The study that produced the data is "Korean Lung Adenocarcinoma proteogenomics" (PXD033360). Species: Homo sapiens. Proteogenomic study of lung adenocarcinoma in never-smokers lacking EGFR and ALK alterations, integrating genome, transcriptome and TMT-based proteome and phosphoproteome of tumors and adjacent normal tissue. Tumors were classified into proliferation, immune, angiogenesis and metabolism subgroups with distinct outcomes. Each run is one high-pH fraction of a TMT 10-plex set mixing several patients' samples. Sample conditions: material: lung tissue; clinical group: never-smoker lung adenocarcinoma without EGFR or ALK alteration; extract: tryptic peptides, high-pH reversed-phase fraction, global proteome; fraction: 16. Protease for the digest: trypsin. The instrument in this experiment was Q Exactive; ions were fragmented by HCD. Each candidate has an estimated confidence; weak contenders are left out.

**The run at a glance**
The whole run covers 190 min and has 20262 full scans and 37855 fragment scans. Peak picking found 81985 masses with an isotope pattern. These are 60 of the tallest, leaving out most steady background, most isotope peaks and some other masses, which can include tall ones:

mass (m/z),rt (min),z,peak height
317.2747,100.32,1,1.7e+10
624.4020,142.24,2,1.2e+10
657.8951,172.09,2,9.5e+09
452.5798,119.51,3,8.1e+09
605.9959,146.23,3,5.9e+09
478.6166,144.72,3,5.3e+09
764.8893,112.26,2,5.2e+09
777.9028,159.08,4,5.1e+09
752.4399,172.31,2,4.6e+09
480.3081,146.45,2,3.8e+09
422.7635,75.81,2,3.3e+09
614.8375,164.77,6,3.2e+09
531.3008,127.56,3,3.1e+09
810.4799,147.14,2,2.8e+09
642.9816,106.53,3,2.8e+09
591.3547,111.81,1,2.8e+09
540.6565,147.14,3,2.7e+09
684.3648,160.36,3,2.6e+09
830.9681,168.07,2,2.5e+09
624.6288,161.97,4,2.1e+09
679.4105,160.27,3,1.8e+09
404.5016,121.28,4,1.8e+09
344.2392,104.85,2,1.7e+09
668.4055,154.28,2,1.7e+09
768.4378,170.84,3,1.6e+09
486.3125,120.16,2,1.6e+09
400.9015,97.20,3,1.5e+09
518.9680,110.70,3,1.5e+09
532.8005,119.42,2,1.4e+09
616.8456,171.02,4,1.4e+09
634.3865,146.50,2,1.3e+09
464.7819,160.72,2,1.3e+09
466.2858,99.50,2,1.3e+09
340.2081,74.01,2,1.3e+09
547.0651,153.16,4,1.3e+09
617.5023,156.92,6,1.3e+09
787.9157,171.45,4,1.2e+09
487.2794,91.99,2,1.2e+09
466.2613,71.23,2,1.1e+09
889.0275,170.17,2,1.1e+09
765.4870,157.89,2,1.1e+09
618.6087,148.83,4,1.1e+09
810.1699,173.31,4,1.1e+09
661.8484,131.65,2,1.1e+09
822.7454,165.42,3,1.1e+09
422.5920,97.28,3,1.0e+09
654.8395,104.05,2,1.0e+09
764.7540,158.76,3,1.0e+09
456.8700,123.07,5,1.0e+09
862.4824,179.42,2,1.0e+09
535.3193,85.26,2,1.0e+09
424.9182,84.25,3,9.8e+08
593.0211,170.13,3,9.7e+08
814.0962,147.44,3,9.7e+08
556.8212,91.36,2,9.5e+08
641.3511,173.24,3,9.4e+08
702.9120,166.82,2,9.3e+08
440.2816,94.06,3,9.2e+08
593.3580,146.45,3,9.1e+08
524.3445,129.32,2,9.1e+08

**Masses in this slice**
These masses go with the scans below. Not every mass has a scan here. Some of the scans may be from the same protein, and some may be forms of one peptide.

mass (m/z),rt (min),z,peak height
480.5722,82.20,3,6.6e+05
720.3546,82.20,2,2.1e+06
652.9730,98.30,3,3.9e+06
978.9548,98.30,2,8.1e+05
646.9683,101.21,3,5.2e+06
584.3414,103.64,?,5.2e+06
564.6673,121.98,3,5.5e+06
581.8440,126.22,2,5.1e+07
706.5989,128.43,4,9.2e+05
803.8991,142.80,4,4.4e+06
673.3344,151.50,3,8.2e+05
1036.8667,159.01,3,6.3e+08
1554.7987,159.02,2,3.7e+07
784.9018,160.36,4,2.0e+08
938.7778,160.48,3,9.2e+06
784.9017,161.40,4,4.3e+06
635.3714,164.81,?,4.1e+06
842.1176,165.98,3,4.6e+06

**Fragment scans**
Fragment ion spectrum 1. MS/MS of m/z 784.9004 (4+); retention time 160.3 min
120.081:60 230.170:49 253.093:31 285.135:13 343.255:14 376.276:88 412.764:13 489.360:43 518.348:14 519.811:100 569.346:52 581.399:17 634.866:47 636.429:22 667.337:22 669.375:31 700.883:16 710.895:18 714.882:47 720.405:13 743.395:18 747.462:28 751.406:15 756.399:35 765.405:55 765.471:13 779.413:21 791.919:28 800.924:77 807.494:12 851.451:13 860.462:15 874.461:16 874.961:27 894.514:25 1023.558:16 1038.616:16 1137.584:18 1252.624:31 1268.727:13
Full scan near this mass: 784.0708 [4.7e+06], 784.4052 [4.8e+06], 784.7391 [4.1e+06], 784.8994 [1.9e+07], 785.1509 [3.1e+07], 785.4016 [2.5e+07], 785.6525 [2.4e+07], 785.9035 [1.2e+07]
Peak labels: {"y1 +K[+229.1629]": 376.276, "y2 +L": 489.360, "y3 +F": 636.429, "y4 +T[+27.9949]": 765.471, "y5 +E": 894.514, "y6 +E": 1023.558, "y8 +DN": 1252.624, "b1 +[+229.1629]-L": 343.255, "b5(2+)": 412.764, "b7 +VD": 1038.616, "b7(2+)": 519.811, "b8(2+) +V": 569.346, "b9 +M": 1268.727, "b9(2+)": 634.866, "b10(2+) +C[+57.0215]": 714.882, "b11(2+) +T": 765.405, "b12(2+) +A": 800.924, "b13(2+) +F": 874.461, "b15(3+) +HD": 667.337, "y4-H2O": 747.462, "b3-NH3": 581.399, "b5-NH3": 807.494, "b11-H2O(2+)": 756.399, "b12-H2O(2+)": 791.919, "internal HD": 253.093, "internal FH": 285.135, "imm F": 120.081, "cleaved tag": 230.170, "b13(2+) isotope": 874.961}
Putative peptide: [+229.1629]-LVRPEVDVMC[+57.0215]TAFHDNEET[+27.9949]FLK[+229.1629]
Match confidence: 0.90
From: Albumin (ALB, P02768)

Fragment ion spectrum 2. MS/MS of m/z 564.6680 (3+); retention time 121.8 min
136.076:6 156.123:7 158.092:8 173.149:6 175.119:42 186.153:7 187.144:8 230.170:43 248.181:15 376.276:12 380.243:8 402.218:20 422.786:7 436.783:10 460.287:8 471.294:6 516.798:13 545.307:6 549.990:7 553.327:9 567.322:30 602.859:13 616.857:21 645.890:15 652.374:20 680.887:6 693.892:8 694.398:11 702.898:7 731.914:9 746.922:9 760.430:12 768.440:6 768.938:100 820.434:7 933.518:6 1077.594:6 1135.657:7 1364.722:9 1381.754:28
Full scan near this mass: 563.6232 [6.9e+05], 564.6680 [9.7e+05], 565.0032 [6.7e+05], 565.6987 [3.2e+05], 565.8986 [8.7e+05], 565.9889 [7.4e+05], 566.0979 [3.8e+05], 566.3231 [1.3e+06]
Peak labels: {"y1 +R": 175.119, "y4 +ATL": 460.287, "y7 +C[+57.0215]TV": 820.434, "y8 +L": 933.518, "y9(2+) +K[+229.1629]": 645.890, "b2 +[+229.1629]-GD": 402.218, "b3(2+) +K[+229.1629]": 380.243, "b4(2+) +L": 436.783, "b5(2+) +C[+57.0215]": 516.798, "b6(2+) +T": 567.322, "b7(2+) +V": 616.857, "b8(2+) +A": 652.374, "b9(2+) +T": 702.898, "y1-NH3": 158.092, "b9-H2O(2+)": 693.892, "cleaved tag": 230.170, "b9-H2O(2+) isotope": 694.398}
Putative peptide: [+229.1629]-GDK[+229.1629]LC[+57.0215]TVATLR
Match confidence: 0.99
From: Albumin (ALB, P02768)

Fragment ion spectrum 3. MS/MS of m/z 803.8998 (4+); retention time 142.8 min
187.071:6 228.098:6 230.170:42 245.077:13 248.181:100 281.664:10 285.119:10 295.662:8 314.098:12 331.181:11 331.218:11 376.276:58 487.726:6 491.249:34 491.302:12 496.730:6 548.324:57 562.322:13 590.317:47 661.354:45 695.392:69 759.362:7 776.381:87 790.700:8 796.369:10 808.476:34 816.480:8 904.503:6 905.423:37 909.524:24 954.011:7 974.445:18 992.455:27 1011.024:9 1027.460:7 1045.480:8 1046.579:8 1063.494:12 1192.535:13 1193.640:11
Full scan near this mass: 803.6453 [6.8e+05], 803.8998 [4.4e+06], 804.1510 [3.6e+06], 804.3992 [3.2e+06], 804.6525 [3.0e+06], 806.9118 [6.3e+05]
Peak labels: {"y1 +K[+229.1629]": 376.276, "y2 +D": 491.302, "y3 +G": 548.324, "y4 +F": 695.392, "y5 +L": 808.476, "y6 +T": 909.524, "y7 +H": 1046.579, "y10(2+) +K[+229.1629]S[+27.9949]L": 816.480, "y12(2+) +C[+57.0215]D": 954.011, "y13(2+) +N": 1011.024, "b1 +[+229.1629]-T": 331.218, "b2 +C[+57.0215]": 491.249, "b3 +V": 590.317, "b4 +A": 661.354, "b5 +D": 776.381, "b6 +E": 905.423, "b7 +S": 992.455, "b8 +A": 1063.494, "b9 +E": 1192.535, "b14(2+)": 1027.460, "b7-H2O": 974.445, "b8-H2O": 1045.480, "a3": 562.322, "internal AD": 187.071, "internal DE": 245.077, "cleaved tag": 230.170}
Putative peptide: [+229.1629]-TC[+57.0215]VADESAENC[+57.0215]DK[+229.1629]S[+27.9949]LHTLFGDK[+229.1629]
Match confidence: 0.90
From: Albumin (ALB, P02768)

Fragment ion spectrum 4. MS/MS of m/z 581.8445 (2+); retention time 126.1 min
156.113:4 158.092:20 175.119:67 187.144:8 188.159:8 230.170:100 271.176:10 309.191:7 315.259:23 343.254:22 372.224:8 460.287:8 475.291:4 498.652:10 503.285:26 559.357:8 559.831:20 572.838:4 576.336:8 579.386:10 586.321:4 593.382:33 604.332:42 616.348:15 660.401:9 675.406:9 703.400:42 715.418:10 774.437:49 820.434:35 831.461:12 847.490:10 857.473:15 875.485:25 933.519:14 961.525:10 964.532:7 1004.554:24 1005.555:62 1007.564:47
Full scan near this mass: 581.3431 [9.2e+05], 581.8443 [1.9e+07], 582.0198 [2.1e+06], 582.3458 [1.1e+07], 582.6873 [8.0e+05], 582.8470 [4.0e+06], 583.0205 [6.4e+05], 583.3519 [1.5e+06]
Against scan 2, this peptide measures about 529.31 Da lighter. The peaks in common include that scan's y1, y4 and y7.
Peak labels: {"y1 +R": 175.119, "y4 +ATL": 460.287, "y5 +V": 559.357, "y6 +T": 660.401, "y7 +C[+57.0215]": 820.434, "b1 +[+229.1629]-L": 343.254, "b2 +C[+57.0215]": 503.285, "b3 +T": 604.332, "b4 +V": 703.400, "b5 +A": 774.437, "b6 +T": 875.485, "y1-NH3": 158.092, "y2-NH3": 271.176, "y3-NH3": 372.224, "b3-H2O": 586.321, "b6-H2O": 857.473, "a1": 315.259, "a2": 475.291, "a3": 576.336, "a4": 675.406, "a6": 847.490, "p-H2O(2+)": 572.838, "cleaved tag": 230.170}
Putative peptide: [+229.1629]-LC[+57.0215]TVATLR
Match confidence: 0.99
From: Albumin (ALB, P02768)

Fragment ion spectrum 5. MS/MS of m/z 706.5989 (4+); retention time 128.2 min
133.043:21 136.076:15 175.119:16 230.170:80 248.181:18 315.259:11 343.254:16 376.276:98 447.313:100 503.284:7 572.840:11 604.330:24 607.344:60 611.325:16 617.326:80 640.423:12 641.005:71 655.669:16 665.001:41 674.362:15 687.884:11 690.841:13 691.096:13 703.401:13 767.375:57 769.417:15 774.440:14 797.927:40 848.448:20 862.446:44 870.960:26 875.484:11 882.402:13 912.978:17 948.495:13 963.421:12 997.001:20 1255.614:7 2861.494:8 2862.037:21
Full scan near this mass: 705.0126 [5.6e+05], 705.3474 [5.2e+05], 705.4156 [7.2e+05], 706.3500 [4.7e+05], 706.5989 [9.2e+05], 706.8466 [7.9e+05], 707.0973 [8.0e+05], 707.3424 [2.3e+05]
Compared with scan 4, this peptide measures about 1660.69 Da heavier. Shared peaks include that scan's b1, b2, b3, b4, b5 and b6.
Peak labels: {"y1 +K[+229.1629]": 376.276, "y2 +A": 447.313, "y3 +C[+57.0215]": 607.344, "y4 +C[+57.0215]": 767.375, "y5 +D": 882.402, "b1 +[+229.1629]-L": 343.254, "b2 +C[+57.0215]": 503.284, "b3 +T": 604.330, "b4 +V": 703.401, "b5 +A": 774.440, "b6 +T": 875.484, "b8(2+) +LR": 572.840, "b10(2+) +ET": 687.884, "b11(2+) +Y": 769.417, "b12(2+) +G": 797.927, "b13(2+) +E": 862.446, "a1": 315.259, "imm C(cam)": 133.043, "imm Y": 136.076, "cleaved tag": 230.170}
Putative peptide: [+229.1629]-LC[+57.0215]TVATLRETYGEM[+15.9949]ADC[+57.0215]C[+57.0215]AK[+229.1629]
Match confidence: 0.90
From: Albumin (ALB, P02768)

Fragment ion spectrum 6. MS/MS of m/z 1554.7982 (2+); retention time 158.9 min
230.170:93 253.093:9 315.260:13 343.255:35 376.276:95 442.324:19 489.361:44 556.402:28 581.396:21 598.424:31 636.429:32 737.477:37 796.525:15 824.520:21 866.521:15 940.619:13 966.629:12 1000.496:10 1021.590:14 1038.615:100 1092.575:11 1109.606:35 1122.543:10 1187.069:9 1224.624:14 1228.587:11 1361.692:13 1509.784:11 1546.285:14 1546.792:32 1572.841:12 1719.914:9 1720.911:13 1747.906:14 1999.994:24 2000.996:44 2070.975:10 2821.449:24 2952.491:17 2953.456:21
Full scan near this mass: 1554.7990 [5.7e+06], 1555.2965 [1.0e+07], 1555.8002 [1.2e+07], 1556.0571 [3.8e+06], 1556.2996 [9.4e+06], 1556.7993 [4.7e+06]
Compared with scan 1, the neutral mass is about 27.99 Da lighter. The peaks in common include scan 1's b1, b7, y1, y2 and y3. Moved by the same mass: scan 1's y4 to 737.477, y5 to 866.521, y8 to 1224.624.
Peak labels: {"y1 +K[+229.1629]": 376.276, "y2 +L": 489.361, "y3 +F": 636.429, "y4 +T": 737.477, "y5 +E": 866.521, "y7 +NE": 1109.606, "y8 +D": 1224.624, "y9 +H": 1361.692, "y15": 2070.975, "b1 +[+229.1629]-L": 343.255, "b2 +V": 442.324, "b3 +R": 598.424, "b5 +PE": 824.520, "b7 +VD": 1038.615, "b13": 1747.906, "b15 +HD": 1999.994, "b15(2+)": 1000.496, "y7-NH3": 1092.575, "b3-NH3": 581.396, "b7-NH3": 1021.590, "b19-NH3(2+)": 1228.587, "a1": 315.260, "a5": 796.525, "a13": 1719.914, "p-NH3(2+)": 1546.285, "internal HD": 253.093, "cleaved tag": 230.170, "p-NH3(2+) isotope": 1546.792, "a13 isotope": 1720.911, "b15 isotope": 2000.996}
Putative peptide: [+229.1629]-LVRPEVDVMC[+57.0215]TAFHDNEETFLK[+229.1629]
Match confidence: 0.99
From: Albumin (ALB, P02768)

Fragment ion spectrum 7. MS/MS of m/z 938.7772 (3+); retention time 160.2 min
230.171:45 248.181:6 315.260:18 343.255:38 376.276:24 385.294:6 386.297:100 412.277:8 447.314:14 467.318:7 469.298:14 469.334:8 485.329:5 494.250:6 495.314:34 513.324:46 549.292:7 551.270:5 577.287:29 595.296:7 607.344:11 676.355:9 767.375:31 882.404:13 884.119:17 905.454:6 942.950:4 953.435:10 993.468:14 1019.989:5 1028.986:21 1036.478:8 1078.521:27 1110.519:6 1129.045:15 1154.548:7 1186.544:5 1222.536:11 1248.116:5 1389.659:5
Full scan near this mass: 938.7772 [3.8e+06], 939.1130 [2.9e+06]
Peak labels: {"y1 +K[+229.1629]": 376.276, "y2 +A": 447.314, "y3 +C[+57.0215]": 607.344, "y4 +C[+57.0215]": 767.375, "y5 +D": 882.404, "y6 +A": 953.435, "y17(2+)": 1110.519, "b1 +[+229.1629]-L": 343.255, "b2 +C[+47.9847]": 494.250, "b3 +T": 595.296, "y7-CH4SO": 1036.478, "y9-CH4SO": 1222.536, "y17-CH4SO(2+)": 1078.521, "b3-H2O": 577.287, "b4-H2O": 676.355, "a1": 315.260, "cleaved tag": 230.171}
Putative peptide: [+229.1629]-LC[+47.9847]TVATLRETYGEM[+15.9949]ADC[+57.0215]C[+57.0215]AK[+229.1629]
Match confidence: 0.40
Other contenders: none of these (0.60)
From: Albumin (ALB, P02768), if the peptide is right

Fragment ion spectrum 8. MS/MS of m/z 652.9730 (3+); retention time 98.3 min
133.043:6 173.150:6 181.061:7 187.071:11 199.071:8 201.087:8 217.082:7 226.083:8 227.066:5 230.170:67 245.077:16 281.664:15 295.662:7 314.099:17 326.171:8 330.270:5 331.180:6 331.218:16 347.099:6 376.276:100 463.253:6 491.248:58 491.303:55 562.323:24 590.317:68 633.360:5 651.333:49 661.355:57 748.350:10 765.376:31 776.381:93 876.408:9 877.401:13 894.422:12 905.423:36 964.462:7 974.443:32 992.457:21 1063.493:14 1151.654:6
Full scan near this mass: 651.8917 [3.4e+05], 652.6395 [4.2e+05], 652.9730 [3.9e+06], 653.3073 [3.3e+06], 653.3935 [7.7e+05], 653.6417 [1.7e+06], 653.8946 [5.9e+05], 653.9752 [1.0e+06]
Compared with scan 3, the neutral mass is about 1255.67 Da lighter. Shared peaks include that scan's b3, b4, b5, b6, b7, b8, y1 and y2. Shifted by that mass, divided by the ion's charge: scan 3's y12(2+) to 326.171 (y3(2+) here).
Peak labels: {"y1 +K[+229.1629]": 376.276, "y2 +D": 491.303, "y3 +C[+57.0215]": 651.333, "y3(2+)": 326.171, "y4 +N": 765.376, "y5 +E": 894.422, "b1 +[+229.1629]-T": 331.218, "b2 +C[+57.0215]": 491.248, "b3 +V": 590.317, "b4 +A": 661.355, "b5 +D": 776.381, "b6 +E": 905.423, "b7 +S": 992.457, "b8 +A": 1063.493, "y4-NH3": 748.350, "y5-H2O": 876.408, "y5-NH3": 877.401, "b7-H2O": 974.443, "a2": 463.253, "a3": 562.323, "a4": 633.360, "a7": 964.462, "internal AD": 187.071, "internal ES-H2O": 199.071, "internal AE": 201.087, "internal ES": 217.082, "internal DE-H2O": 227.066, "internal DE": 245.077, "imm C(cam)": 133.043, "cleaved tag": 230.170}
Putative peptide: [+229.1629]-TC[+57.0215]VADESAENC[+57.0215]DK[+229.1629]
Match confidence: 0.99
From: Albumin (ALB, P02768)

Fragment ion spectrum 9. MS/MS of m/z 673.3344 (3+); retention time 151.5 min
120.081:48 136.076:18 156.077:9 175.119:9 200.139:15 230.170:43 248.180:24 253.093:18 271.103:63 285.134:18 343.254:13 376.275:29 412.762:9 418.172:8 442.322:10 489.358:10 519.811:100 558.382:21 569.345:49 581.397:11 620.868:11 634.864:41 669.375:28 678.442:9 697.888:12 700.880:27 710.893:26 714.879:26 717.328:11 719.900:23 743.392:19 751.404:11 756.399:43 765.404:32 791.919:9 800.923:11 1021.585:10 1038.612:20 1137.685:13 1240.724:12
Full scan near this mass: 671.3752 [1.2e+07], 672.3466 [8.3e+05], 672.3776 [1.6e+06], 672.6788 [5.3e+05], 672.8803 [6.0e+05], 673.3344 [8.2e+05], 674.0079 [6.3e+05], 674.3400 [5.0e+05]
Against scan 6, this peptide measures about 1090.60 Da lighter. Recurring here: scan 6's b1, b2 and b7.
Peak labels: {"y2 +HD": 271.103, "y3 +F": 418.172, "b1 +[+229.1629]-L": 343.254, "b2 +V": 442.322, "b5(2+) +RPE": 412.762, "b7 +VD": 1038.612, "b7(2+)": 519.811, "b8 +V": 1137.685, "b8(2+)": 569.345, "b9(2+) +M": 634.864, "b10(2+) +C[+57.0215]": 714.879, "b11(2+) +T": 765.404, "b12(2+) +A": 800.923, "y2-H2O": 253.093, "b3-NH3": 581.397, "b7-NH3": 1021.585, "b11-H2O(2+)": 756.399, "b12-H2O(2+)": 791.919, "internal FH": 285.134, "imm F": 120.081, "cleaved tag": 230.170}
Putative peptide: [+229.1629]-LVRPEVDVMC[+57.0215]TAFHD
Match confidence: 0.90
From: Albumin (ALB, P02768)

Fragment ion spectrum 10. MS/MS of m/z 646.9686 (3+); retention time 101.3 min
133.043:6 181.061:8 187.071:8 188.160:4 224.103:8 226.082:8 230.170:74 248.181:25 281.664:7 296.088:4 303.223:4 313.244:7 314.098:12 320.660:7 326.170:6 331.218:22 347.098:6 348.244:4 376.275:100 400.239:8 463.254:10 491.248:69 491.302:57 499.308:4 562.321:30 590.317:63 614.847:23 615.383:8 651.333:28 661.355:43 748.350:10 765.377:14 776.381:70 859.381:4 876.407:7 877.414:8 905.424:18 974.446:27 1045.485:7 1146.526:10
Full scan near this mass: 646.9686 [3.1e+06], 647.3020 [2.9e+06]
Relative to scan 8, this peptide measures about 18.01 Da lighter. Recurring here: that scan's b4, b5, b6, y1, y2, y3, y3(2+) and y4. Moved by the same mass: scan 8's y5 to 876.407.
Peak labels: {"y1 +K[+229.1629]": 376.275, "y2 +D": 491.302, "y3 +C[+57.0215]": 651.333, "y3(2+)": 326.170, "y4 +N": 765.377, "y5 +E[-18.0106]": 876.407, "b1 +[+229.1629]-T": 331.218, "b2 +C[+57.0215]": 491.248, "b3 +V": 590.317, "b4 +A": 661.355, "b5 +D": 776.381, "b6 +E": 905.424, "y4-NH3": 748.350, "y5-NH3": 859.381, "b7-H2O": 974.446, "b8-H2O": 1045.485, "a1": 303.223, "a2": 463.254, "a3": 562.321, "internal AD": 187.071, "internal E[-18.0106]N": 226.082, "imm C(cam)": 133.043, "cleaved tag": 230.170, "y5 isotope": 877.414}
Putative peptide: [+229.1629]-TC[+57.0215]VADESAE[-18.0106]NC[+57.0215]DK[+229.1629]
Match confidence: 0.55
Other contenders: [+229.1629]-TC[+57.0215]VADES[-18.0106]AENC[+57.0215]DK[+229.1629] (0.35)
Localization is not certain.
From: Albumin (ALB, P02768)

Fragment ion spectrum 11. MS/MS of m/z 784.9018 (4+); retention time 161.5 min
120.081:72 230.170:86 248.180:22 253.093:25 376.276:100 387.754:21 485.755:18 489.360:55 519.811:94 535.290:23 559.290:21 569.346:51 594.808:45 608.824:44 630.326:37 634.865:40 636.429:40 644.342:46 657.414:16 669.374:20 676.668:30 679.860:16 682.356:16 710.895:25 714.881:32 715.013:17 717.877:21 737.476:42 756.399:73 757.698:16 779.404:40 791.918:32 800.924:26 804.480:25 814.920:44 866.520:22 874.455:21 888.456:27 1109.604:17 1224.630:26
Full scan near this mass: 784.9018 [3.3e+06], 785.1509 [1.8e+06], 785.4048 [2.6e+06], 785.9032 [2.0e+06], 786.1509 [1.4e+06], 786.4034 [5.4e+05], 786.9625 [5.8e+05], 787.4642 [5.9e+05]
The same precursor as scan 1. A modification may sit on another residue here, which would move the fragments between the two sites. The peaks in common include that scan's b7(2+), b8(2+), b9(2+), b10(2+), y1, y2 and y3.
Peak labels: {"y1 +K[+229.1629]": 376.276, "y2 +L": 489.360, "y3 +F": 636.429, "y4 +T": 737.476, "y5 +E": 866.520, "y7 +NE": 1109.604, "y8 +D": 1224.630, "b7(2+)": 519.811, "b8(2+) +V": 569.346, "b9(2+) +M": 634.865, "b10(2+) +C[+57.0215]": 714.881, "b11(2+) +T[+27.9949]": 779.404, "b12(2+) +A": 814.920, "b13(2+) +F": 888.456, "b15(3+) +HD": 676.668, "b17(3+) +NE": 757.698, "internal HD": 253.093, "imm F": 120.081, "cleaved tag": 230.170}
Putative peptide: [+229.1629]-LVRPEVDVMC[+57.0215]T[+27.9949]AFHDNEETFLK[+229.1629]
Match confidence: 0.90
From: Albumin (ALB, P02768)

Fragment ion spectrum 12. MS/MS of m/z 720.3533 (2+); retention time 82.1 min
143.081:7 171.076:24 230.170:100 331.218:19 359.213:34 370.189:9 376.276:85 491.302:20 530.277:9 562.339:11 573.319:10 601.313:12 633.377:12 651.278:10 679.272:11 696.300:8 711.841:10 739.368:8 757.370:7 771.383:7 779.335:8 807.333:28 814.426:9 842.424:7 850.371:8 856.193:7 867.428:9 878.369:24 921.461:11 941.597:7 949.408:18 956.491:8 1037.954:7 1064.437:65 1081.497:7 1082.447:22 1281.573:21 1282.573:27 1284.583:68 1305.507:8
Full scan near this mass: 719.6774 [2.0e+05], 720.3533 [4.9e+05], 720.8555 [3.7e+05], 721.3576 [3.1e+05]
Peak labels: {"y1 +K[+229.1629]": 376.276, "y2 +D": 491.302, "y3 +A": 562.339, "y4 +A": 633.377, "y6 +C[+57.0215]Q": 921.461, "y7 +C[+57.0215]": 1081.497, "b1 +[+229.1629]-E": 359.213, "b3 +C[+57.0215]C[+57.0215]": 679.272, "b4 +Q": 807.333, "b5 +A": 878.369, "b6 +A": 949.408, "b7 +D": 1064.437, "a1": 331.218, "a3": 651.278, "a4": 779.335, "a5": 850.371, "p-NH3(2+)": 711.841, "internal AA": 143.081, "cleaved tag": 230.170}
Putative peptide: [+229.1629]-EC[+57.0215]C[+57.0215]QAADK[+229.1629]
Match confidence: 0.99
From: Albumin (ALB, P02768)

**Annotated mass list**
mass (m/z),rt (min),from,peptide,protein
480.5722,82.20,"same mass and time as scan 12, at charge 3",[+229.1629]-EC[+57.0215]C[+57.0215]QAADK[+229.1629],ALB
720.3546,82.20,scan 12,[+229.1629]-EC[+57.0215]C[+57.0215]QAADK[+229.1629],ALB
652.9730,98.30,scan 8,[+229.1629]-TC[+57.0215]VADESAENC[+57.0215]DK[+229.1629],ALB
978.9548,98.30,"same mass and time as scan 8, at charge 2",[+229.1629]-TC[+57.0215]VADESAENC[+57.0215]DK[+229.1629],ALB
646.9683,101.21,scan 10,[+229.1629]-TC[+57.0215]VADESAE[-18.0106]NC[+57.0215]DK[+229.1629] (site uncertain),ALB
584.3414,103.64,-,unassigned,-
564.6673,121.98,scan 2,[+229.1629]-GDK[+229.1629]LC[+57.0215]TVATLR,ALB
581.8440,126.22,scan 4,[+229.1629]-LC[+57.0215]TVATLR,ALB
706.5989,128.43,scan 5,[+229.1629]-LC[+57.0215]TVATLRETYGEM[+15.9949]ADC[+57.0215]C[+57.0215]AK[+229.1629],ALB
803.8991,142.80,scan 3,[+229.1629]-TC[+57.0215]VADESAENC[+57.0215]DK[+229.1629]S[+27.9949]LHTLFGDK[+229.1629],ALB
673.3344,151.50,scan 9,[+229.1629]-LVRPEVDVMC[+57.0215]TAFHD,ALB
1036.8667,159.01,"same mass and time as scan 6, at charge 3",[+229.1629]-LVRPEVDVMC[+57.0215]TAFHDNEETFLK[+229.1629],ALB
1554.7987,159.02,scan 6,[+229.1629]-LVRPEVDVMC[+57.0215]TAFHDNEETFLK[+229.1629],ALB
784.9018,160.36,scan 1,[+229.1629]-LVRPEVDVMC[+57.0215]TAFHDNEET[+27.9949]FLK[+229.1629],ALB
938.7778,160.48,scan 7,[+229.1629]-LC[+47.9847]TVATLRETYGEM[+15.9949]ADC[+57.0215]C[+57.0215]AK[+229.1629] (only a guess),"ALB, if the peptide is right"
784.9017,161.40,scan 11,[+229.1629]-LVRPEVDVMC[+57.0215]T[+27.9949]AFHDNEETFLK[+229.1629],ALB
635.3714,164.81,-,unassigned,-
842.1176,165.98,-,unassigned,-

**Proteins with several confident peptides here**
- Scans 1, 2, 3, 4, 5, 6, 8, 9, 10, 11 and 12: 8 peptides of Albumin (ALB, P02768). These scans cover residues 76-117, 139-160 and 191-198 of its 609 residues. Scan 7 may belong here too.